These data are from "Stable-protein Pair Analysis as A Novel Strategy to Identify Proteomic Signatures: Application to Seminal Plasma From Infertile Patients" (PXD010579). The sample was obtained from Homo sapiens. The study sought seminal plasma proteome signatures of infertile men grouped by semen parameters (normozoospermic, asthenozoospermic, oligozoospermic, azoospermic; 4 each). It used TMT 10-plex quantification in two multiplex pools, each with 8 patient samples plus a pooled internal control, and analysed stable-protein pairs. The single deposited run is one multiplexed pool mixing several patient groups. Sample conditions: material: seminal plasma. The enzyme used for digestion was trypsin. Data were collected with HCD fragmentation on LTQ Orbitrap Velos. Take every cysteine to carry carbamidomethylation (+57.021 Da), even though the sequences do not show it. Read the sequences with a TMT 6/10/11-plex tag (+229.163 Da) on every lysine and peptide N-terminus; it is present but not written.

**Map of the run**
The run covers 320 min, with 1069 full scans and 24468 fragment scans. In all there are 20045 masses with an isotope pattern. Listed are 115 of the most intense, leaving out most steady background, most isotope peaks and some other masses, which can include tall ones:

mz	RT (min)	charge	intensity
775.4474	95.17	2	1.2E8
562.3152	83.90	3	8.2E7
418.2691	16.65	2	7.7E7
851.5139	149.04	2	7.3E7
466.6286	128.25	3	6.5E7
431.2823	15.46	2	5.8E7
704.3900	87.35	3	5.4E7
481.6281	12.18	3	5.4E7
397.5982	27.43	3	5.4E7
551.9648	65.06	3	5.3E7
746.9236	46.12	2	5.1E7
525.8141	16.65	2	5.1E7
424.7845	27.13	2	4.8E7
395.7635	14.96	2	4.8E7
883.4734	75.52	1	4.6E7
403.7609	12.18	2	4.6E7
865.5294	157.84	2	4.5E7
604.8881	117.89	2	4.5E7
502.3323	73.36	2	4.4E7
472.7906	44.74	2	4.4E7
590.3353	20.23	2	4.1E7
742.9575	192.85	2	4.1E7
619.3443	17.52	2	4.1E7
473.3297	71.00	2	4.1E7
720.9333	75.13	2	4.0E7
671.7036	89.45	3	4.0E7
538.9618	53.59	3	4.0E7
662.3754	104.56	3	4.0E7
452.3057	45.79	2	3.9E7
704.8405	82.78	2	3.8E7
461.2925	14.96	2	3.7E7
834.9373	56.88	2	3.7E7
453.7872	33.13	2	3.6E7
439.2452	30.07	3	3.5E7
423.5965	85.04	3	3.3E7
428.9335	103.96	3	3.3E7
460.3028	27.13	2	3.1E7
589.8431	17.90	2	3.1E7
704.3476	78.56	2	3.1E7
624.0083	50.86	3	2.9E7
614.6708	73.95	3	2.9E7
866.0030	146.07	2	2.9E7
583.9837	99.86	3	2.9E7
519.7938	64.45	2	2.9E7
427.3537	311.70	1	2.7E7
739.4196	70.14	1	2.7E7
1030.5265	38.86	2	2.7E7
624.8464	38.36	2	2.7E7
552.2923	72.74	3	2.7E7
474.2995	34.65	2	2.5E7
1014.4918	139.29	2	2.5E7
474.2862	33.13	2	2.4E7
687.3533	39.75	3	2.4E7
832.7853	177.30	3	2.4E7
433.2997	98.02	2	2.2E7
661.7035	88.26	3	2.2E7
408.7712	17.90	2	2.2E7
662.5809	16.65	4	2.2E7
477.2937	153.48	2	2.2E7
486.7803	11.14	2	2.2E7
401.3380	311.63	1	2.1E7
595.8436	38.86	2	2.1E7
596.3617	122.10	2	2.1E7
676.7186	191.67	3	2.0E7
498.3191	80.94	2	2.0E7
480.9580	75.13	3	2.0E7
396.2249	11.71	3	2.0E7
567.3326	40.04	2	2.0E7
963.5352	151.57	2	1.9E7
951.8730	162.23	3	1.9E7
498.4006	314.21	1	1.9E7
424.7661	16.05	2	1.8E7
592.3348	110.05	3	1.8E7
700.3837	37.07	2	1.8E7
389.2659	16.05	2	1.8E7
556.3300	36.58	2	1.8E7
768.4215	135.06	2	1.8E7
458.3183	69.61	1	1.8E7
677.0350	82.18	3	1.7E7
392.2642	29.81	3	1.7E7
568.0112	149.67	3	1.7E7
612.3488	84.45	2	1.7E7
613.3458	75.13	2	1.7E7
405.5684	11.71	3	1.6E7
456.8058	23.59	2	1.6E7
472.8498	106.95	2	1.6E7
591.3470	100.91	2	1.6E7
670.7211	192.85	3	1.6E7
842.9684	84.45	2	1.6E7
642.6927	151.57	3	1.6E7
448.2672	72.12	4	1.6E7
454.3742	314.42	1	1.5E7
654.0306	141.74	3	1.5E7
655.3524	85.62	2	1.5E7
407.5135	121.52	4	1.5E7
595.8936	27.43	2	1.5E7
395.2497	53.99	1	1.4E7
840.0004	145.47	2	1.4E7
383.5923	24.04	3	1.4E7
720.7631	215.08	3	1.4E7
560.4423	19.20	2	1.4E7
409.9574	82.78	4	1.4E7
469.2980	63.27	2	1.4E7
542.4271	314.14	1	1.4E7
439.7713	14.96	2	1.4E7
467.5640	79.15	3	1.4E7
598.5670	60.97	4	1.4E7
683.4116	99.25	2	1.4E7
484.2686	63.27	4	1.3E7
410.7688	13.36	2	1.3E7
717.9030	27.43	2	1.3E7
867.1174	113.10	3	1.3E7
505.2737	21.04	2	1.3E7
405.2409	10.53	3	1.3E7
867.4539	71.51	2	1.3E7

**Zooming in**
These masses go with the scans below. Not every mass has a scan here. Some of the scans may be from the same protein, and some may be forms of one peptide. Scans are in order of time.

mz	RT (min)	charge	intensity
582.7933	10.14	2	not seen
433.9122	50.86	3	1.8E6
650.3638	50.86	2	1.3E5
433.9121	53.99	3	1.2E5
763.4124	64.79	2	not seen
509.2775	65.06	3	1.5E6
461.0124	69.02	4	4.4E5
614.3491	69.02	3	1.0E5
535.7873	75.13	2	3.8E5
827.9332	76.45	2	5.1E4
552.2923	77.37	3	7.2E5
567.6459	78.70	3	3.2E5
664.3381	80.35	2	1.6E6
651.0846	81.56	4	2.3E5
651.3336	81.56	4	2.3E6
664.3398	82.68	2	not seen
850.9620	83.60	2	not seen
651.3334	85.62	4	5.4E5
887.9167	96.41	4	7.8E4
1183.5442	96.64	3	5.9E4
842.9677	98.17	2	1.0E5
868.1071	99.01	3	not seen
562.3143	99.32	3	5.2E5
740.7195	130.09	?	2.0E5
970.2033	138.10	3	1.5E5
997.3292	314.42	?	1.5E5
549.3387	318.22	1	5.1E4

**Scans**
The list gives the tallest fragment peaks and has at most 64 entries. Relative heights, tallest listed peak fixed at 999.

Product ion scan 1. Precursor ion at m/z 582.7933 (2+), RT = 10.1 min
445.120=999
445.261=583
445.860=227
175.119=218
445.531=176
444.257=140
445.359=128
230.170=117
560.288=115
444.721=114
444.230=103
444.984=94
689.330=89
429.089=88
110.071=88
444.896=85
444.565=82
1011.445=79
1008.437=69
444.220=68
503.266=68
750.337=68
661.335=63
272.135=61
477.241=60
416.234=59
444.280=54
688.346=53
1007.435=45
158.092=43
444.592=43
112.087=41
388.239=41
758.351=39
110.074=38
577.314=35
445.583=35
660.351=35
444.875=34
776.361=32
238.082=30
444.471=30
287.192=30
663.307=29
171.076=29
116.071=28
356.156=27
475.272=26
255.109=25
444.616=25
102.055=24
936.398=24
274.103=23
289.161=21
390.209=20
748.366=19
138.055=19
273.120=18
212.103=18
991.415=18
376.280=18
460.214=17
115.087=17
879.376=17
Match: GESGQSTNR
Confidence: 99%
Source protein: Semenogelin-1 (SEMG1, P04279)
Ions assigned:
mz,ion
102.055,imm E
112.087,imm R-NH3
158.092,y1-NH3
175.119,y1
230.170,intact tag
272.135,y2-NH3
287.192,b1
289.161,y2
388.239,a2
390.209,y3
416.234,b2
460.214,y4-NH3
475.272,a3
477.241,y4
503.266,b3
560.288,b4
660.351,a5
688.346,b5
758.351,b6-NH3

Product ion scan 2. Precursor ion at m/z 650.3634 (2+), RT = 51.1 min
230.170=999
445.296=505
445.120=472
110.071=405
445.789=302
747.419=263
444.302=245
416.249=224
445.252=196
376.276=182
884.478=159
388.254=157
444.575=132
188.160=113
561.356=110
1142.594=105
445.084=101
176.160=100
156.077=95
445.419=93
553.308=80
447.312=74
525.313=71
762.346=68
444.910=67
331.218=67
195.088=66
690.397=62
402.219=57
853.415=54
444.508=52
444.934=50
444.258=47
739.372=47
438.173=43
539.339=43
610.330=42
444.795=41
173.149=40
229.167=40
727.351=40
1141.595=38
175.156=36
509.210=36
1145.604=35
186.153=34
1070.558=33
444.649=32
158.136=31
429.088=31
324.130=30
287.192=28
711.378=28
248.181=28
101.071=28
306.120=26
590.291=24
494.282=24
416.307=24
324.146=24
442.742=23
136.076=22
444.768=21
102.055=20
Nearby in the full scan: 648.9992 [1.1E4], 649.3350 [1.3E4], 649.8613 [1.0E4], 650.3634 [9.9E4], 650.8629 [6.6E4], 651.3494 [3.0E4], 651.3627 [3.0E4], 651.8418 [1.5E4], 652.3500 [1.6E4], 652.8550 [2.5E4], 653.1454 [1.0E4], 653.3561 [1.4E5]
Match: WHGENAK
Confidence: 99%
Source protein: Semenogelin-1 (SEMG1, P04279)
Ions assigned:
mz,ion
102.055,imm E
110.071,imm H
230.170,intact tag
306.120,HGE-H2O internal
324.130,HGE internal
376.276,y1
388.254,a1
416.249,b1
438.173,HGEN internal
442.742,y6 2+
447.312,y2
525.313,a2
553.308,b2
561.356,y3
610.330,b3
690.397,y4
711.378,a4
739.372,b4
747.419,y5
853.415,b5
884.478,y6

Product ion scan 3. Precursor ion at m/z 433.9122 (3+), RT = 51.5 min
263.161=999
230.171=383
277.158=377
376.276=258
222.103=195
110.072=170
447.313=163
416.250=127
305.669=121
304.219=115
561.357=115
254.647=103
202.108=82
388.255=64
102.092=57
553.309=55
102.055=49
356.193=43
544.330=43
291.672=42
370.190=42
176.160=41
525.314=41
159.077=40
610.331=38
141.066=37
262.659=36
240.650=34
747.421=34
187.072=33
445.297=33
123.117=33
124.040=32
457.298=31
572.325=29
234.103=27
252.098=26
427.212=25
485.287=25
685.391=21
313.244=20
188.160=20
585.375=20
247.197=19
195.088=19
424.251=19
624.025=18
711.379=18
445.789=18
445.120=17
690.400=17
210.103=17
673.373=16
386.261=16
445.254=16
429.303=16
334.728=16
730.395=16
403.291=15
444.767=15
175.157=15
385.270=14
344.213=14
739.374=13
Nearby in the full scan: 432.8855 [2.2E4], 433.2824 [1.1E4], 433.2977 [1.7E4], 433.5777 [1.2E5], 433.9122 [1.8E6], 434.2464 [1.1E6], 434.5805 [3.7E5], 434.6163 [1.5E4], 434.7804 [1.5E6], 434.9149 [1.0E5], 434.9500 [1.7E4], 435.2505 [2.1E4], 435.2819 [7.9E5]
The same neutral mass as scan 2, in a different charge state and at about the same time. Recurring here: that scan's b2, b3, b4, y1, y2, y3, y4 and y5.
Match: WHGENAK
Confidence: 99%
Source protein: Semenogelin-1 (SEMG1, P04279)
Ions assigned:
mz,ion
102.055,imm E
110.072,imm H
230.171,intact tag
277.158,b2 2+
305.669,b3 2+
370.190,b4 2+
376.276,y1
388.255,a1
416.250,b1
427.212,b5 2+
429.303,y2-H2O
447.313,y2
525.314,a2
544.330,y3-NH3
553.309,b2
561.357,y3
610.331,b3
673.373,y4-NH3
690.400,y4
711.379,a4
730.395,y5-NH3
739.374,b4
747.421,y5

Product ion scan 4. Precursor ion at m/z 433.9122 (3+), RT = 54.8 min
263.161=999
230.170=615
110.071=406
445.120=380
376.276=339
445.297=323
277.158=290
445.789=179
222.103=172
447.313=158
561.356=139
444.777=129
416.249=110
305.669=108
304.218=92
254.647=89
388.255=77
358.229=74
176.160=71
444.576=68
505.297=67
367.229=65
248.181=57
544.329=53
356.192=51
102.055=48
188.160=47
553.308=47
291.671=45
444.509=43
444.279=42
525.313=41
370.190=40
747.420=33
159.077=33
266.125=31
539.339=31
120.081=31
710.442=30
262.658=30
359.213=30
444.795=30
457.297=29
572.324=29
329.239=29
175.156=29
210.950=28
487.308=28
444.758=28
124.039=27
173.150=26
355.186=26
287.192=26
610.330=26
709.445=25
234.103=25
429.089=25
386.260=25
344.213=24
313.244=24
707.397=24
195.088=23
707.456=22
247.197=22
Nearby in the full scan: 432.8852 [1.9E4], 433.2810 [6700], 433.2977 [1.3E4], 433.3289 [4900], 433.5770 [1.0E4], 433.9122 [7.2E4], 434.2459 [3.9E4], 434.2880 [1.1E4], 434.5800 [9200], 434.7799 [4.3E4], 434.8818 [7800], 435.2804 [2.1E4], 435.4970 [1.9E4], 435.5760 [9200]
The same precursor as scan 3, but 3 min later. The peaks in common include scan 3's b2 2+, b3, b3 2+, b4 2+, y1, y2, y3 and y5.
Match: WHGENAK
Confidence: 98%
Source protein: Semenogelin-1 (SEMG1, P04279)
Ions assigned:
mz,ion
102.055,imm E
110.071,imm H
230.170,intact tag
277.158,b2 2+
305.669,b3 2+
370.190,b4 2+
376.276,y1
388.255,a1
416.249,b1
447.313,y2
525.313,a2
544.329,y3-NH3
553.308,b2
561.356,y3
610.330,b3
747.420,y5

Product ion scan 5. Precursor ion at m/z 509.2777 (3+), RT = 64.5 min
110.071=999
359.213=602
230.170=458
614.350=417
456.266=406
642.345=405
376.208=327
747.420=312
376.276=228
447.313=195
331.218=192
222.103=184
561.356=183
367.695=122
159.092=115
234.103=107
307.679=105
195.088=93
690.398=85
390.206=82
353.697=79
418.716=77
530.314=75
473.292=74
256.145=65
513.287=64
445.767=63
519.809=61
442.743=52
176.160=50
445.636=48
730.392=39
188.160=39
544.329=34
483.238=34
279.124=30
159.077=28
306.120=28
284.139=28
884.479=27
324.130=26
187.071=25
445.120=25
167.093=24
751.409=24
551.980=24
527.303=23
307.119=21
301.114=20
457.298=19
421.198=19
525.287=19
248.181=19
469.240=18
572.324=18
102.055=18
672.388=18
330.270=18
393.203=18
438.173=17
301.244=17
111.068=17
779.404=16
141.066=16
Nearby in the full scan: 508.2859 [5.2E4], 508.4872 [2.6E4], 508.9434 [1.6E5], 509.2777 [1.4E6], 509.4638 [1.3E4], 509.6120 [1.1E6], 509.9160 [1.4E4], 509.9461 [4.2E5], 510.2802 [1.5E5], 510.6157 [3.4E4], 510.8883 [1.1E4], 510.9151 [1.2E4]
Relative to scan 3, the neutral mass is about 226.10 Da heavier. The peaks in common include scan 3's y1, y2, y3, y4 and y5. Shifted by that mass, divided by the ion's charge: that scan's b1 to 642.345 (b3 here), b2 to 779.404 (b4 here), b2 2+ to 390.206 (b4 2+ here), b3 2+ to 418.716 (b5 2+ here), b4 2+ to 483.238 (b6 2+ here).
Match: EPWHGENAK
Confidence: 99%
Source protein: Semenogelin-1 (SEMG1, P04279)
Ions assigned:
mz,ion
102.055,imm E
110.071,imm H
159.077,GE-CO internal
159.092,imm W
167.093,HG-CO internal
187.071,GE internal
195.088,HG internal
230.170,intact tag
256.145,PW-CO internal
284.139,PW internal
301.114,GEN internal
306.120,HGE-H2O internal
324.130,HGE internal
331.218,a1
359.213,b1
376.276,y1
390.206,b4 2+
418.716,b5 2+
421.198,PWH internal
438.173,HGEN internal
442.743,y6 2+
447.313,y2
456.266,b2
483.238,b6 2+
544.329,y3-NH3
561.356,y3
614.350,a3
642.345,b3
672.388,y4-H2O
690.398,y4
730.392,y5-NH3
747.420,y5
751.409,a4
779.404,b4
884.479,y6

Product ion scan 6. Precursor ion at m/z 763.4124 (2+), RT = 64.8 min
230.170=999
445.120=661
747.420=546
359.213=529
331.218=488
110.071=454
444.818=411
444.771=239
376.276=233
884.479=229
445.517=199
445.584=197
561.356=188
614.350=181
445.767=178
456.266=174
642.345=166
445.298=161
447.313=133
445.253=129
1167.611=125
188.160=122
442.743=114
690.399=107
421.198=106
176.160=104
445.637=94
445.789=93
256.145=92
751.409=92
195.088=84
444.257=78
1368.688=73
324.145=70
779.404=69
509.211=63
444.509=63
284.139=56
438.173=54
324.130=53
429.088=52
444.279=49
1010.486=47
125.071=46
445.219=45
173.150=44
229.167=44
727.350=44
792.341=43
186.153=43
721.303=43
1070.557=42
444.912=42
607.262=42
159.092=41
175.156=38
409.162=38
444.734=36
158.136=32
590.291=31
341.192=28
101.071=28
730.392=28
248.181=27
Same neutral mass as scan 5, in a different charge state and at about the same time. Recurring here: that scan's b4, y1, y2, y3, y4, y5, y6 and y6 2+.
Match: EPWHGENAK
Confidence: 99%
Source protein: Semenogelin-1 (SEMG1, P04279)
Ions assigned:
mz,ion
110.071,imm H
159.092,imm W
195.088,HG internal
230.170,intact tag
256.145,PW-CO internal
284.139,PW internal
324.130,HGE internal
324.145,WH internal
331.218,a1
359.213,b1
376.276,y1
421.198,PWH internal
438.173,HGEN internal
442.743,y6 2+
447.313,y2
456.266,b2
561.356,y3
607.262,PWHGE internal
614.350,a3
642.345,b3
690.399,y4
721.303,PWHGEN internal
730.392,y5-NH3
747.420,y5
751.409,a4
779.404,b4
884.479,y6
1070.557,y7
1167.611,y8

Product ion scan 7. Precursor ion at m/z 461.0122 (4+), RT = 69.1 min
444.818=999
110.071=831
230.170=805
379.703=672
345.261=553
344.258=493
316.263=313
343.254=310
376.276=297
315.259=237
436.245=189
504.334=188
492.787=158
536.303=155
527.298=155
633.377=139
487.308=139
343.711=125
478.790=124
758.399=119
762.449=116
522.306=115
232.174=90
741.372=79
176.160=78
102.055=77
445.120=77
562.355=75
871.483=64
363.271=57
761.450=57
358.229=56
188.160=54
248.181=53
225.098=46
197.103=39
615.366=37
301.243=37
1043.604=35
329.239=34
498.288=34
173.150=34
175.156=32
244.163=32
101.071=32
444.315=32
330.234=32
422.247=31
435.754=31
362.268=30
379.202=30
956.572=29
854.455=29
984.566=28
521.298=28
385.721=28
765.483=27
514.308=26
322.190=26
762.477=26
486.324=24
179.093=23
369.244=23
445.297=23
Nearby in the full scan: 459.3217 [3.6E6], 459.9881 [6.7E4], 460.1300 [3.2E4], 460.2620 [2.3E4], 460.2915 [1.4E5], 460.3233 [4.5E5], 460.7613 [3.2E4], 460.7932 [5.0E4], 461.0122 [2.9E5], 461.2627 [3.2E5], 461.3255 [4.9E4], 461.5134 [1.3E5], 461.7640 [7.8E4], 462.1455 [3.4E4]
Match: REQDLLSHEQK
Confidence: 99%
Source protein: Semenogelin-1 (SEMG1, P04279)
Ions assigned:
mz,ion
101.071,imm Q
102.055,imm E
110.071,imm H
230.170,intact tag
322.190,b3 2+
376.276,y1
379.703,b4 2+
385.721,y4 2+
436.245,b5 2+
486.324,y2-H2O
487.308,y2-NH3
492.787,b6 2+
498.288,b2-NH3
504.334,y2
527.298,b7-H2O 2+
536.303,b7 2+
615.366,y3-H2O
633.377,y3
741.372,b4-NH3
758.399,b4
854.455,b5-NH3
871.483,b5
956.572,a6
984.566,b6

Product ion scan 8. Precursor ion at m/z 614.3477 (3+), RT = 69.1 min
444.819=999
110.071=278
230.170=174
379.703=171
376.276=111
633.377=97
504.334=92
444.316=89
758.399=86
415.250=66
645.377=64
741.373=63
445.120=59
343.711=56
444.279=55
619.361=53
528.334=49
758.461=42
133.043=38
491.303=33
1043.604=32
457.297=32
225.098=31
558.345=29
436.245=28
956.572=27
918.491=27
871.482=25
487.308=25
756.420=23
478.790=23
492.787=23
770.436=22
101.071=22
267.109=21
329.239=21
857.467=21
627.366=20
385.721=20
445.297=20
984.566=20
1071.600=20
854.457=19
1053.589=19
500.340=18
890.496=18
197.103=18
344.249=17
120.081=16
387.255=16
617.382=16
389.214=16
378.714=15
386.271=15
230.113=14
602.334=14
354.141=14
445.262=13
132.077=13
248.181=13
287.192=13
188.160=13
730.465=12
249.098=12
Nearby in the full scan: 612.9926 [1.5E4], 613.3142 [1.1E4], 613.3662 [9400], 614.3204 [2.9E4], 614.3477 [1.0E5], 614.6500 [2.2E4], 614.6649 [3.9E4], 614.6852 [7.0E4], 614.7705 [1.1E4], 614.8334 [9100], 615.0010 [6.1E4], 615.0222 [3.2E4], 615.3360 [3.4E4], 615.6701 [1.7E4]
Same neutral mass as scan 7, in a different charge state and at about the same time. Recurring here: scan 7's b5, b5 2+, b6, b6 2+, y1, y2, y3 and y4 2+.
Match: REQDLLSHEQK
Confidence: 99%
Source protein: Semenogelin-1 (SEMG1, P04279)
Ions assigned:
mz,ion
101.071,imm Q
110.071,imm H
230.170,intact tag
354.141,SHE internal
376.276,y1
379.703,b4 2+
385.721,y4 2+
386.271,b1
436.245,b5 2+
487.308,y2-NH3
492.787,b6 2+
504.334,y2
633.377,y3
741.373,b4-NH3
758.399,b4
770.436,y4
854.457,b5-NH3
857.467,y5
871.482,b5
956.572,a6
984.566,b6
1043.604,a7
1053.589,b7-H2O
1071.600,b7

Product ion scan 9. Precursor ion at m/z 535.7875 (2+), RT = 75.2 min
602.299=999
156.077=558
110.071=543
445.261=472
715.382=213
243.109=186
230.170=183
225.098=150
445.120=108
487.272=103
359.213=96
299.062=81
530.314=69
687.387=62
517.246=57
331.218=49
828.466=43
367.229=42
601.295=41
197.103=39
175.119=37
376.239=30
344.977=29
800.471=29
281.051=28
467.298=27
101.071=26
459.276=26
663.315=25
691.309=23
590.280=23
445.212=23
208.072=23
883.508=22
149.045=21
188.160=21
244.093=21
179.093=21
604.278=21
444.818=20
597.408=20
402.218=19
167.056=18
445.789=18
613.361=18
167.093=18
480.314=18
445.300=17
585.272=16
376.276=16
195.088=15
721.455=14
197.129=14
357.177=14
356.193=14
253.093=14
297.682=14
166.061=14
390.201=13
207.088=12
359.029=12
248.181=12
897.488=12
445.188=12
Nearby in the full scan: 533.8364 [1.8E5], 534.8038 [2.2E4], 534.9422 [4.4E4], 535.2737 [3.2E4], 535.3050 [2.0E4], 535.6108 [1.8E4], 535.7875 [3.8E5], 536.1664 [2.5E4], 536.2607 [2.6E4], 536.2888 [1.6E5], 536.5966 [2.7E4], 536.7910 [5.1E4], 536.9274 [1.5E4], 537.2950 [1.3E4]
Match: EQDLLSH
Confidence: 98%
Source protein: Semenogelin-1 (SEMG1, P04279)
Ions assigned:
mz,ion
101.071,imm Q
110.071,imm H
156.077,y1
225.098,y2-H2O
230.170,intact tag
243.109,y2
244.093,QD internal
331.218,a1
356.193,y3
357.177,QDL internal
359.213,b1
459.276,a2
487.272,b2
585.272,b3-NH3
602.299,b3
687.387,a4
715.382,b4
800.471,a5
828.466,b5
897.488,b6-H2O

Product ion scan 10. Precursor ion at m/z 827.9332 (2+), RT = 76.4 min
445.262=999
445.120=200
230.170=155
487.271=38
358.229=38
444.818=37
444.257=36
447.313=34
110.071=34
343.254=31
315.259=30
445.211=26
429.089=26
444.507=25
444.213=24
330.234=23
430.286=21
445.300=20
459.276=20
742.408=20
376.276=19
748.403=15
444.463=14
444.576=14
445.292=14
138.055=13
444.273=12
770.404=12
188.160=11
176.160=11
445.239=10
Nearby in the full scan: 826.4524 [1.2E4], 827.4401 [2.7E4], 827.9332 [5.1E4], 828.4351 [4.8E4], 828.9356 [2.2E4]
Match: QEPWHGEN[Deamidated]AK
Confidence: 80%
Lower-ranked matches: something else [20%]
Source protein: Semenogelin-1 (SEMG1, P04279), if the peptide is right
Ions assigned:
mz,ion
110.071,imm H
230.170,intact tag
330.234,a1
358.229,b1
376.276,y1
430.286,y2-NH3
447.313,y2
459.276,a2
487.271,b2
742.408,a4
748.403,y5
770.404,b4

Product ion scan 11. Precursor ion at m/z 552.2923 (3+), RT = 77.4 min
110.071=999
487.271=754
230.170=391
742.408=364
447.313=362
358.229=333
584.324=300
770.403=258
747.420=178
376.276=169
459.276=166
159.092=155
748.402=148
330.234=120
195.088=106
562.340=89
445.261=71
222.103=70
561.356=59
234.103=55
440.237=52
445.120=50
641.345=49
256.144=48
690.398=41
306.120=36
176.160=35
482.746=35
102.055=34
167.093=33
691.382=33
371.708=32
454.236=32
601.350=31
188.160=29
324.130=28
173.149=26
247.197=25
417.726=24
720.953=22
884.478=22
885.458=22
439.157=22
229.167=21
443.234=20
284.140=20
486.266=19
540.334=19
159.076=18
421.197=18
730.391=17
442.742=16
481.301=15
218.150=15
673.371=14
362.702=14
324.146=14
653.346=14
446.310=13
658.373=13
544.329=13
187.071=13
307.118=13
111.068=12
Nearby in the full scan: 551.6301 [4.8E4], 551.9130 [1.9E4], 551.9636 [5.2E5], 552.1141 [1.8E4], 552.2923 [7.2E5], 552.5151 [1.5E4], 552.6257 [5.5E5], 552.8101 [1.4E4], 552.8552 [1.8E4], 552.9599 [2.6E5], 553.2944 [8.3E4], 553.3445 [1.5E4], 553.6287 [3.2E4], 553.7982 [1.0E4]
Match: QEPWHGEN[Deamidated]AK
Confidence: 98%
Source protein: Semenogelin-1 (SEMG1, P04279)
Ions assigned:
mz,ion
102.055,imm E
110.071,imm H
159.076,GE-CO internal
159.092,imm W
167.093,HG-CO internal
187.071,GE internal
195.088,HG internal
230.170,intact tag
256.144,PW-CO internal
284.140,PW internal
306.120,HGE-H2O internal
324.130,HGE internal
324.146,WH internal
330.234,a1
358.229,b1
376.276,y1
421.197,PWH internal
439.157,HGEN[Deamidated] internal
443.234,y6 2+
447.313,y2
454.236,b5 2+
459.276,a2
482.746,b6 2+
487.271,b2
544.329,y3-H2O
562.340,y3
584.324,b3
673.371,y4-H2O
691.382,y4
730.391,y5-H2O
742.408,a4
748.402,y5
770.403,b4
885.458,y6

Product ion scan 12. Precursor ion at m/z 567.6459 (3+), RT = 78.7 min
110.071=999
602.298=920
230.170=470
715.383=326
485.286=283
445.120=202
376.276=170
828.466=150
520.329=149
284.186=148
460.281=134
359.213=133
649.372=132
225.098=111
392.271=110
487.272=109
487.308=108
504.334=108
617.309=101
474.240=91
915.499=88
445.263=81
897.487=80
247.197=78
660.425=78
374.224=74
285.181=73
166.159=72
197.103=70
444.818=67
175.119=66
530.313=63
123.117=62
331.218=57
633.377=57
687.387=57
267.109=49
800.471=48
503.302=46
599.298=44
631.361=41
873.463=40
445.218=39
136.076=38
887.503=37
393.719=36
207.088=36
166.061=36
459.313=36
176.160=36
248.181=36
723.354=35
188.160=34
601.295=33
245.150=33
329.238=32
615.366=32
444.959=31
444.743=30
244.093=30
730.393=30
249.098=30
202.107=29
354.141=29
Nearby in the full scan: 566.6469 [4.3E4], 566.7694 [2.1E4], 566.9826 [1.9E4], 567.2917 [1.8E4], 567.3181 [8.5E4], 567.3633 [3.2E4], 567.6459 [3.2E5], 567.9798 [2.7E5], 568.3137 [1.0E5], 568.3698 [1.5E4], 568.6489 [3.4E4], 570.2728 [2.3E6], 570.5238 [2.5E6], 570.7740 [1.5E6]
Compared with scan 7, this peptide measures about 140.10 Da lighter. Shared peaks include that scan's y1, y2 and y3.
Match: EQDLLSH[Oxidation]EQK
Confidence: 70%
Lower-ranked matches: something else [30%]
Source protein: Semenogelin-1 (SEMG1, P04279), if the peptide is right
Ions assigned:
mz,ion
110.071,imm H
230.170,intact tag
244.093,QD internal
331.218,a1
359.213,b1
376.276,y1
393.719,y4 2+
487.272,b2
487.308,y2-NH3
504.334,y2
599.298,b8 2+
602.298,b3
615.366,y3-H2O
633.377,y3
687.387,a4
715.383,b4
800.471,a5
828.466,b5
873.463,y5
887.503,a6
897.487,b6-H2O
915.499,b6

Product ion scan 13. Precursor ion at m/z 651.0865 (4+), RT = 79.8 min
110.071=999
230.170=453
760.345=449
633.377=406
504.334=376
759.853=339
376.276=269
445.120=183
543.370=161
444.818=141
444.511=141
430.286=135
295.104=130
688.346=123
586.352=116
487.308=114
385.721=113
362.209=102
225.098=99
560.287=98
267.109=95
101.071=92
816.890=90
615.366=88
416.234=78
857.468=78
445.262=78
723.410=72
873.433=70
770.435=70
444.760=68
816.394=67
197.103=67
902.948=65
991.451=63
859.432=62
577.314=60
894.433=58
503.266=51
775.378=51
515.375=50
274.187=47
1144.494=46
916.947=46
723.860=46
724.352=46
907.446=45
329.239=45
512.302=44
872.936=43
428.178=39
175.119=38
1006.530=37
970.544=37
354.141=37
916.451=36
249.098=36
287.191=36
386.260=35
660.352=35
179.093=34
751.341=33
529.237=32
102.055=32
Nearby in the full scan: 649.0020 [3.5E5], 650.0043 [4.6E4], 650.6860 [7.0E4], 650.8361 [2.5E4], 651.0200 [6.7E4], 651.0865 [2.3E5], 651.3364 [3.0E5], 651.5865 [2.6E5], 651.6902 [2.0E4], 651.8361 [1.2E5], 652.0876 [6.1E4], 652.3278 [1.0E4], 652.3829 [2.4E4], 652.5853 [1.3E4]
Relative to scan 8, the neutral mass is about 760.30 Da heavier. Recurring here: scan 8's y1, y2, y3, y4, y4 2+ and y5. Shifted by that mass, divided by the ion's charge: that scan's b4 2+ to 759.853 (b12 2+ here), b5 2+ to 816.394 (b13 2+ here), b6 2+ to 872.936 (b14 2+ here).
Match: GESGQSTNREQDLLSHEQK
Confidence: 99%
Source protein: Semenogelin-1 (SEMG1, P04279)
Ions assigned:
mz,ion
101.071,imm Q
102.055,imm E
110.071,imm H
197.103,SH-CO internal
225.098,SH internal
230.170,intact tag
249.098,HE-H2O internal
267.109,HE internal
287.191,b1
354.141,SHE internal
376.276,y1
385.721,y4 2+
416.234,b2
487.308,y2-NH3
503.266,b3
504.334,y2
529.237,REQD internal
560.287,b4
615.366,y3-H2O
633.377,y3
660.352,a5
688.346,b5
751.341,b12-NH3 2+
759.853,b12 2+
770.435,y4
775.378,b6
816.394,b13 2+
816.890,b13 2+ M+1
857.468,y5
872.936,b14 2+
873.433,b14 2+ M+1
907.446,b15-H2O 2+
916.451,b15 2+
916.947,b15 2+ M+1
970.544,y6

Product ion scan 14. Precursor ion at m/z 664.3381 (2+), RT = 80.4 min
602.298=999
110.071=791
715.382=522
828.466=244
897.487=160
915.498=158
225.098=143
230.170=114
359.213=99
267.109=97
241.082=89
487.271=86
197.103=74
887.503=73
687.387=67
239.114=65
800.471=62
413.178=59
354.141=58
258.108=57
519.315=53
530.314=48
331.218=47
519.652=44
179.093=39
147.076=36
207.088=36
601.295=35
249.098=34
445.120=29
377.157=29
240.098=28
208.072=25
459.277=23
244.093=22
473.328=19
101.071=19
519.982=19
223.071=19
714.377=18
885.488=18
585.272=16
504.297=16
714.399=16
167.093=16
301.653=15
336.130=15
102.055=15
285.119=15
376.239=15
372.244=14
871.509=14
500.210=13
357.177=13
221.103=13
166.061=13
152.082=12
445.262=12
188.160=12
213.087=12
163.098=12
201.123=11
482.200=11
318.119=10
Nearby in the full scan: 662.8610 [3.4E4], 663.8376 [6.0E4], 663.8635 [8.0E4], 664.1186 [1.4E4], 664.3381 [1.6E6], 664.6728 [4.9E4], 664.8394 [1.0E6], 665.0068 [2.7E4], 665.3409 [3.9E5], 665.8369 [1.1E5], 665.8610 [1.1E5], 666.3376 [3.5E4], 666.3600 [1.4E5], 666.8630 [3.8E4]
Compared with scan 9, this peptide measures about 257.10 Da heavier. The peaks in common include that scan's b1, b2, b3, b4 and b5. Moved by the same mass: scan 9's y1 to 413.178 (y3 here), y2 to 500.210 (y4 here).
Match: EQDLLSHEQ
Confidence: 99%
Source protein: Semenogelin-1 (SEMG1, P04279)
Ions assigned:
mz,ion
101.071,imm Q
102.055,imm E
110.071,imm H
147.076,y1
197.103,SH-CO internal
201.123,LS internal
207.088,SH-H2O internal
225.098,SH internal
230.170,intact tag
239.114,HE-CO internal
244.093,QD internal
249.098,HE-H2O internal
258.108,y2-H2O
267.109,HE internal
331.218,a1
336.130,SHE-H2O internal
354.141,SHE internal
357.177,QDL internal
359.213,b1
413.178,y3
459.277,a2
482.200,y4-H2O
487.271,b2
500.210,y4
585.272,b3-NH3
602.298,b3
687.387,a4
715.382,b4
800.471,a5
828.466,b5
887.503,a6
897.487,b6-H2O
915.498,b6

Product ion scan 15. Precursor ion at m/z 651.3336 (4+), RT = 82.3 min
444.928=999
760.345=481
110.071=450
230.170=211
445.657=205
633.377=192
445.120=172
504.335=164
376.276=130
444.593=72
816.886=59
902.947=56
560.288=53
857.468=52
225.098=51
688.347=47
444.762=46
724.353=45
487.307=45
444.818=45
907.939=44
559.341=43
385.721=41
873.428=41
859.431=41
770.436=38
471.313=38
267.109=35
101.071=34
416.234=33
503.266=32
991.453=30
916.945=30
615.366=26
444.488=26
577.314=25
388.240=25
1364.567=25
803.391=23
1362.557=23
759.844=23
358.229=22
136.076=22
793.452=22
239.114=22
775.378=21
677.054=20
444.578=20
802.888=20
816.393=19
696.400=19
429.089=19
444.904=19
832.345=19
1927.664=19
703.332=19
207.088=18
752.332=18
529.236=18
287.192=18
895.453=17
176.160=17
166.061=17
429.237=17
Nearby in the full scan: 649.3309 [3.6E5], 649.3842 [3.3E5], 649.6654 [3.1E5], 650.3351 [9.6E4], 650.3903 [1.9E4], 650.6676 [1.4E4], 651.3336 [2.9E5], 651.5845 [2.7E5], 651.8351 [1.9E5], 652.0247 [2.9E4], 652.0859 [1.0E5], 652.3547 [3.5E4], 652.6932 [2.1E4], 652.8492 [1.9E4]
Compared with scan 13, this peptide measures about 0.99 Da heavier. Recurring here: that scan's b5, b6, y1, y2, y3, y4, y4 2+ and y5. Shifted by that mass, divided by the ion's charge: scan 13's b12 2+ to 760.345, b13 2+ to 816.886, b14 2+ to 873.428, b15 2+ to 916.945.
Match: GESGQSTN[Deamidated]REQDLLSHEQK
Confidence: 95%
Source protein: Semenogelin-1 (SEMG1, P04279)
Ions assigned:
mz,ion
101.071,imm Q
110.071,imm H
207.088,SH-H2O internal
225.098,SH internal
230.170,intact tag
239.114,HE-CO internal
267.109,HE internal
287.192,b1
376.276,y1
385.721,y4 2+
388.240,a2
416.234,b2
429.237,y5 2+
487.307,y2-NH3
503.266,b3
504.335,y2
529.236,N[Deamidated]REQ internal
560.288,b4
615.366,y3-H2O
633.377,y3
688.347,b5
760.345,b12 2+
770.436,y4
775.378,b6
816.886,b13 2+
857.468,y5
873.428,b14 2+
907.939,b15-H2O 2+
916.945,b15 2+
991.453,b8

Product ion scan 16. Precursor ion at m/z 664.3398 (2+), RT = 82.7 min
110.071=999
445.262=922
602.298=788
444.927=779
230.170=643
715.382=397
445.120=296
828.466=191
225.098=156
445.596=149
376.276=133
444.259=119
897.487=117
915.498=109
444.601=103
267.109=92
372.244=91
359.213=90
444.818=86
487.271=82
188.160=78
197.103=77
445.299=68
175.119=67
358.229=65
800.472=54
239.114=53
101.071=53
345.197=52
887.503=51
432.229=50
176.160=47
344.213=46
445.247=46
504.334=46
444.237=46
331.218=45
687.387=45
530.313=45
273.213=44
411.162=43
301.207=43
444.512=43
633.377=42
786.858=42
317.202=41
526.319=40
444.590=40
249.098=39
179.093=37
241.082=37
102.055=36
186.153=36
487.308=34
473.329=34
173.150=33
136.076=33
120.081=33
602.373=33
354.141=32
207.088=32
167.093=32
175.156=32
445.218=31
The same precursor as scan 14, but 2 min later. Shared peaks include that scan's b1, b2, b3, b4, b5 and b6.
Match: EQDLLSHEQ
Confidence: 90%
Source protein: Semenogelin-1 (SEMG1, P04279)
Ions assigned:
mz,ion
101.071,imm Q
102.055,imm E
110.071,imm H
230.170,intact tag
331.218,a1
354.141,SHE internal
359.213,b1
487.271,b2
602.298,b3
687.387,a4
715.382,b4
800.472,a5
828.466,b5
887.503,a6
897.487,b6-H2O
915.498,b6

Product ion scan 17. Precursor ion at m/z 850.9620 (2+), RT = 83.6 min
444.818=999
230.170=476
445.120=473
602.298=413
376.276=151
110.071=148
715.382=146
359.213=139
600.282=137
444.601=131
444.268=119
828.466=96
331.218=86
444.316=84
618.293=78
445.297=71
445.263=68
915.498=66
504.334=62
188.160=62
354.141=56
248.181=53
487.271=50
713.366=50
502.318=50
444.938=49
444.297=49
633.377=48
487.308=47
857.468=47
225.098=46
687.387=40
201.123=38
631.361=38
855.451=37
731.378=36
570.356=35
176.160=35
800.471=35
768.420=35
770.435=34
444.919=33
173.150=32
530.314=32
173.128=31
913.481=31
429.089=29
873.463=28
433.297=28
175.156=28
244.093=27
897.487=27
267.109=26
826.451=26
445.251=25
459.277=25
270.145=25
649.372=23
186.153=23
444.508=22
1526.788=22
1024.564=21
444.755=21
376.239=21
Against scan 7, this peptide measures about 140.11 Da lighter. Shared peaks include that scan's y1, y2 and y3.
Match: EQDLLSH[Oxidation]EQK
Confidence: 65%
Lower-ranked matches: something else [35%]
Source protein: Semenogelin-1 (SEMG1, P04279), if the peptide is right
Ions assigned:
mz,ion
110.071,imm H
230.170,intact tag
331.218,a1
359.213,b1
376.276,y1
459.277,a2
487.271,b2
487.308,y2-NH3
504.334,y2
602.298,b3
633.377,y3
687.387,a4
715.382,b4
768.420,y4-H2O
800.471,a5
828.466,b5
855.451,y5-H2O
873.463,y5
897.487,b6-H2O
915.498,b6

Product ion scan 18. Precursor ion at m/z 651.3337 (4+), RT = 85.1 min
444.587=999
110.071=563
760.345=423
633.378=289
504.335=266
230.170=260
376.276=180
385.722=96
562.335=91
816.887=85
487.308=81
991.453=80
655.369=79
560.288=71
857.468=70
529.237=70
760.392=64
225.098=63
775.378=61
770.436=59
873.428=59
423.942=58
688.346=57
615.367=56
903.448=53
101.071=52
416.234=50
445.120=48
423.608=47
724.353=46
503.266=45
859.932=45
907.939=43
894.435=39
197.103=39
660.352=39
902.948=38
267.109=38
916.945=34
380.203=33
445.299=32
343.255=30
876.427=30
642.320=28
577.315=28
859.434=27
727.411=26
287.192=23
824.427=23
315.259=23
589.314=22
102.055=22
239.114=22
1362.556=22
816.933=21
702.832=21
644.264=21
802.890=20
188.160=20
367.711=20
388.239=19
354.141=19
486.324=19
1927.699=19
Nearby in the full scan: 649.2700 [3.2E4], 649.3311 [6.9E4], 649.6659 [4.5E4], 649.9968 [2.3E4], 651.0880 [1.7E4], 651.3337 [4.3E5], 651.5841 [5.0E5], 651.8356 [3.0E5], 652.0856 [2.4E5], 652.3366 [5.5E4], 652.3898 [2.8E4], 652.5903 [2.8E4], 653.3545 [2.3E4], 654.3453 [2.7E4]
The same precursor as scan 15, but 3 min later. The peaks in common include that scan's b14 2+, b15 2+, y1, y2, y3, y4, y4 2+ and y5.
Match: GESGQSTN[Deamidated]REQDLLSHEQK
Confidence: 98%
Source protein: Semenogelin-1 (SEMG1, P04279)
Ions assigned:
mz,ion
101.071,imm Q
102.055,imm E
110.071,imm H
197.103,SH-CO internal
225.098,SH internal
230.170,intact tag
239.114,HE-CO internal
267.109,HE internal
287.192,b1
354.141,SHE internal
376.276,y1
385.722,y4 2+
388.239,a2
416.234,b2
486.324,y2-H2O
487.308,y2-NH3
503.266,b3
504.335,y2
529.237,N[Deamidated]REQ internal
560.288,b4
615.367,y3-H2O
633.378,y3
660.352,a5
688.346,b5
702.832,b11 2+
760.345,b12 2+
770.436,y4
775.378,b6
816.887,b13 2+
857.468,y5
873.428,b14 2+
876.427,b7
907.939,b15-H2O 2+
916.945,b15 2+
991.453,b8

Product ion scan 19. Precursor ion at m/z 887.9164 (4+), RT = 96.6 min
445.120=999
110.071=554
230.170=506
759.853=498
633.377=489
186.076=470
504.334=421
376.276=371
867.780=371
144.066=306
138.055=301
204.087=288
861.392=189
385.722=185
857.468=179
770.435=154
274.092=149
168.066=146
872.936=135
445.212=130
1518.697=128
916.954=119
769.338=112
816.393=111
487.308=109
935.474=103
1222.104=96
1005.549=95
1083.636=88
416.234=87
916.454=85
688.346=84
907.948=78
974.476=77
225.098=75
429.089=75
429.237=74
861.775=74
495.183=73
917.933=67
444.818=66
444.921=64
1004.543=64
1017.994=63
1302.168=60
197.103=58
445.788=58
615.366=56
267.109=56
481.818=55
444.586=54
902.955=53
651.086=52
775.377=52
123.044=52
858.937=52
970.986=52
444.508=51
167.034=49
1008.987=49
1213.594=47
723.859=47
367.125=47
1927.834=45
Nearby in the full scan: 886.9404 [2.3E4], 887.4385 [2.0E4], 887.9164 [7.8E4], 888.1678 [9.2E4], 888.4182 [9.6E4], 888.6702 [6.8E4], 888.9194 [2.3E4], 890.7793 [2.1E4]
Match: GESGQSTNREQDLLSHEQK, carrying O-linked sugar of composition HexNAc1Hex1NeuAc2 (+947.323 Da) at an undetermined site
Confidence: 90%
Source protein: Semenogelin-1 (SEMG1, P04279)
Ions assigned:
mz,ion
110.071,imm H
138.055,HexNAc fragment oxonium
144.066,HexNAc fragment oxonium
168.066,HexNAc-2H2O oxonium
186.076,HexNAc-H2O oxonium
197.103,SH-CO internal
204.087,HexNAc oxonium
225.098,SH internal
230.170,intact tag
267.109,HE internal
274.092,NeuAc-H2O oxonium
376.276,y1
385.722,y4 2+
416.234,b2
429.237,y5 2+
487.308,y2-NH3
504.334,y2
615.366,y3-H2O
633.377,y3
651.086,Y0 4+
688.346,b5
759.853,b12 2+
770.435,y4
775.377,b6
816.393,b13 2+
857.468,y5
867.780,Y0 3+
872.936,b14 2+
916.454,b15 2+
916.954,b15 2+ M+1
935.474,Y1 3+
1083.636,y7
1518.697,b12

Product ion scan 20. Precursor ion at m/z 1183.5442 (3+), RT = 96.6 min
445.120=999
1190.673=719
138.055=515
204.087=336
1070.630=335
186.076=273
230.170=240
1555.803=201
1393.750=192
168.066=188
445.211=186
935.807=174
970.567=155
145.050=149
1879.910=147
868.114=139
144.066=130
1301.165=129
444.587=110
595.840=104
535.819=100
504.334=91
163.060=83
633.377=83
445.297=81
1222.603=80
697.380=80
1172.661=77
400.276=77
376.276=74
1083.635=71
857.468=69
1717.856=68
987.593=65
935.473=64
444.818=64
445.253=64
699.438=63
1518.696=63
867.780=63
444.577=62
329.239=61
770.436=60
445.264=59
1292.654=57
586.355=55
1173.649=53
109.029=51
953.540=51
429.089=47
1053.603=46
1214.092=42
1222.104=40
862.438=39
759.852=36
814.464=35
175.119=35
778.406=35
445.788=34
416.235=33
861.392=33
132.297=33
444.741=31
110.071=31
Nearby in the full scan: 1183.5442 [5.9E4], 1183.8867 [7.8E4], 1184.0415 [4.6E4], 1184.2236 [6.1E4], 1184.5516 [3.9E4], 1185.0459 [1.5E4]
Match: GESGQSTNREQDLLSHEQK plus O-linked sugar of composition HexNAc1Hex1NeuAc2 (+947.323 Da), site not determined
Confidence: 90%
Source protein: Semenogelin-1 (SEMG1, P04279)
Ions assigned:
mz,ion
110.071,imm H
138.055,HexNAc fragment oxonium
144.066,HexNAc fragment oxonium
168.066,HexNAc-2H2O oxonium
186.076,HexNAc-H2O oxonium
204.087,HexNAc oxonium
230.170,intact tag
376.276,y1
416.235,b2
504.334,y2
633.377,y3
759.852,b12 2+
770.436,y4
857.468,y5
867.780,Y0 3+
868.114,Y0 3+ M+1
935.473,Y1 3+
935.807,Y1 3+ M+1
1083.635,y7
1301.165,Y0 2+
1518.696,b12

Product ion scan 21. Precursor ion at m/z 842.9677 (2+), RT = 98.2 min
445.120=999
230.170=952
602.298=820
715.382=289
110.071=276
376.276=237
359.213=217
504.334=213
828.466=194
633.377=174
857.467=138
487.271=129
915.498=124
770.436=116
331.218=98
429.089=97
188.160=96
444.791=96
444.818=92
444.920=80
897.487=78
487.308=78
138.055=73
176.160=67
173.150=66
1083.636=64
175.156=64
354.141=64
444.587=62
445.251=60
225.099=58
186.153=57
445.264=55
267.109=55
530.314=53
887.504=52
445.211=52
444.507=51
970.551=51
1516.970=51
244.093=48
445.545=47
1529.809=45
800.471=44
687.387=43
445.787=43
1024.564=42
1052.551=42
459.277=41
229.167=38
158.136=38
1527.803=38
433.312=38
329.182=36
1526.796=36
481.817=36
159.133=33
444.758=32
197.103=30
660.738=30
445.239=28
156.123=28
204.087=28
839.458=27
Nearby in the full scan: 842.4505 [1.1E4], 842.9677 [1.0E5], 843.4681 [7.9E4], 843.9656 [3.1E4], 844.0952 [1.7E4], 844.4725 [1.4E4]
Compared with scan 7, this peptide measures about 156.10 Da lighter. Shared peaks include that scan's y1, y2 and y3. Moved by the same mass: that scan's b4 to 602.298 (b3 here), b5 to 715.382 (b4 here), b6 to 828.466 (b5 here).
Match: EQDLLSHEQK
Confidence: 99%
Source protein: Semenogelin-1 (SEMG1, P04279)
Ions assigned:
mz,ion
110.071,imm H
197.103,SH-CO internal
225.099,SH internal
230.170,intact tag
244.093,QD internal
267.109,HE internal
331.218,a1
354.141,SHE internal
359.213,b1
376.276,y1
459.277,a2
487.271,b2
487.308,y2-NH3
504.334,y2
602.298,b3
633.377,y3
687.387,a4
715.382,b4
770.436,y4
800.471,a5
828.466,b5
839.458,y5-H2O
857.467,y5
887.504,a6
897.487,b6-H2O
915.498,b6
970.551,y6
1024.564,a7
1052.551,b7
1083.636,y7

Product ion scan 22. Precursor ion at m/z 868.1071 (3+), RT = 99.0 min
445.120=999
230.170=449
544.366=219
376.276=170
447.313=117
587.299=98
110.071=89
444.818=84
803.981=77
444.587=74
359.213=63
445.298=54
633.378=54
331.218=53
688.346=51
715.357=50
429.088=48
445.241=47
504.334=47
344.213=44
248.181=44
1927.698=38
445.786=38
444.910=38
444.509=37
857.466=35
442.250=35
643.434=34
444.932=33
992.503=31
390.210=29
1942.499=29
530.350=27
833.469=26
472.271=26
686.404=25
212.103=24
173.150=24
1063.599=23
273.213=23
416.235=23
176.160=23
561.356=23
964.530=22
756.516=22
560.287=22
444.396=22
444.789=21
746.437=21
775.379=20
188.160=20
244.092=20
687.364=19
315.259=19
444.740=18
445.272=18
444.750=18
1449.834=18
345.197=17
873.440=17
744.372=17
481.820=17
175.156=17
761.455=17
The same neutral mass as scan 15, in a different charge state, but 17 min later. Recurring here: that scan's b2, b4, b5, b6, y1, y2, y3 and y5.
Match: GESGQSTN[Deamidated]REQDLLSHEQK
Confidence: 60%
Lower-ranked matches: GESGQSTNREQ[Deamidated]DLLSHEQK [25%]; something else [15%]
Source protein: Semenogelin-1 (SEMG1, P04279)
Ions assigned, taking the likeliest candidate:
mz,ion
110.071,imm H
230.170,intact tag
376.276,y1
416.235,b2
504.334,y2
560.287,b4
633.378,y3
688.346,b5
775.379,b6
857.466,y5

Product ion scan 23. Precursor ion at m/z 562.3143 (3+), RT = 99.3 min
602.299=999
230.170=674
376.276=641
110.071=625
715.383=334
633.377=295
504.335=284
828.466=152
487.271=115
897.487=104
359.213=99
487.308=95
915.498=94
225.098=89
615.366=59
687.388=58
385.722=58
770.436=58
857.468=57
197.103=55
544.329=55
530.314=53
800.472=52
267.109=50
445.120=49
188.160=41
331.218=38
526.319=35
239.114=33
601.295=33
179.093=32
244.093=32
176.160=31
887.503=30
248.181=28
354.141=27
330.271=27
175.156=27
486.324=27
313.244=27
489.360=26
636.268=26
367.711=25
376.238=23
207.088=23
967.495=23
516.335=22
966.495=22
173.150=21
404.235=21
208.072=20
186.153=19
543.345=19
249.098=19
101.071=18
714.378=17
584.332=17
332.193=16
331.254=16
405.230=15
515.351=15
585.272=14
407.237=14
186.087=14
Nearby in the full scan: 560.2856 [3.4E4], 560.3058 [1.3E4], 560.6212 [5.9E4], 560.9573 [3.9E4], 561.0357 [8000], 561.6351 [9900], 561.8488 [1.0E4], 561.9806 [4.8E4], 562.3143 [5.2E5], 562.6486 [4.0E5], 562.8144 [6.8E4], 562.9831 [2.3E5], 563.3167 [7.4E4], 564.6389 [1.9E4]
Same neutral mass as scan 21, in a different charge state. The peaks in common include that scan's b4, b5, b6, y1, y2, y3, y4 and y5.
Match: EQDLLSHEQK
Confidence: 99%
Source protein: Semenogelin-1 (SEMG1, P04279)
Ions assigned:
mz,ion
101.071,imm Q
110.071,imm H
197.103,SH-CO internal
207.088,SH-H2O internal
225.098,SH internal
230.170,intact tag
239.114,HE-CO internal
244.093,QD internal
249.098,HE-H2O internal
267.109,HE internal
331.218,a1
354.141,SHE internal
359.213,b1
376.276,y1
385.722,y4 2+
486.324,y2-H2O
487.271,b2
487.308,y2-NH3
504.335,y2
585.272,b3-NH3
602.299,b3
615.366,y3-H2O
633.377,y3
687.388,a4
715.383,b4
770.436,y4
800.472,a5
828.466,b5
857.468,y5
887.503,a6
897.487,b6-H2O
915.498,b6

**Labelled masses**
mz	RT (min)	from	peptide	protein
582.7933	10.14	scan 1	GESGQSTNR	SEMG1
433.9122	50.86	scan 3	WHGENAK	SEMG1
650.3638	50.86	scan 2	WHGENAK	SEMG1
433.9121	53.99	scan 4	WHGENAK	SEMG1
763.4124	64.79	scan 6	EPWHGENAK	SEMG1
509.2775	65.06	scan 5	EPWHGENAK	SEMG1
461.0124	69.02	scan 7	REQDLLSHEQK	SEMG1
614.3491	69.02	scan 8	REQDLLSHEQK	SEMG1
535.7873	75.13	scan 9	EQDLLSH	SEMG1
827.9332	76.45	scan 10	QEPWHGEN[Deamidated]AK (uncertain)	SEMG1, if the peptide is right
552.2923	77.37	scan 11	QEPWHGEN[Deamidated]AK	SEMG1
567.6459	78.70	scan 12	EQDLLSH[Oxidation]EQK (uncertain)	SEMG1, if the peptide is right
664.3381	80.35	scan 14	EQDLLSHEQ	SEMG1
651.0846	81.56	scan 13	GESGQSTNREQDLLSHEQK	SEMG1
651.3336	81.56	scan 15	GESGQSTN[Deamidated]REQDLLSHEQK	SEMG1
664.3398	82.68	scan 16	EQDLLSHEQ	SEMG1
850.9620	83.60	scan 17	EQDLLSH[Oxidation]EQK (uncertain)	SEMG1, if the peptide is right
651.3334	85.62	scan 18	GESGQSTN[Deamidated]REQDLLSHEQK	SEMG1
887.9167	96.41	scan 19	GESGQSTNREQDLLSHEQK with O-linked sugar of composition HexNAc1Hex1NeuAc2 (+947.323 Da) (unlocalised)	SEMG1
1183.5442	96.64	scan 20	GESGQSTNREQDLLSHEQK + O-linked sugar of composition HexNAc1Hex1NeuAc2 (+947.323 Da) (site open)	SEMG1
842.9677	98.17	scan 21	EQDLLSHEQK	SEMG1
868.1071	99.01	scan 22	GESGQSTN[Deamidated]REQDLLSHEQK (uncertain)	SEMG1
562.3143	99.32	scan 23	EQDLLSHEQK	SEMG1
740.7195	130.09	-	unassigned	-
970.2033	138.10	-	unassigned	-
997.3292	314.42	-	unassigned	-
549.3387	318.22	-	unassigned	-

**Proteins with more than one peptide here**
- Scans 1, 2, 3, 4, 5, 6, 7, 8, 9, 11, 13, 14, 15, 16, 18, 19, 20, 21, 22 and 23: 9 peptides of Semenogelin-1 (SEMG1, P04279). These scans cover residues 395-423 of its 462 residues. Scans 10, 12 and 17 may belong here too.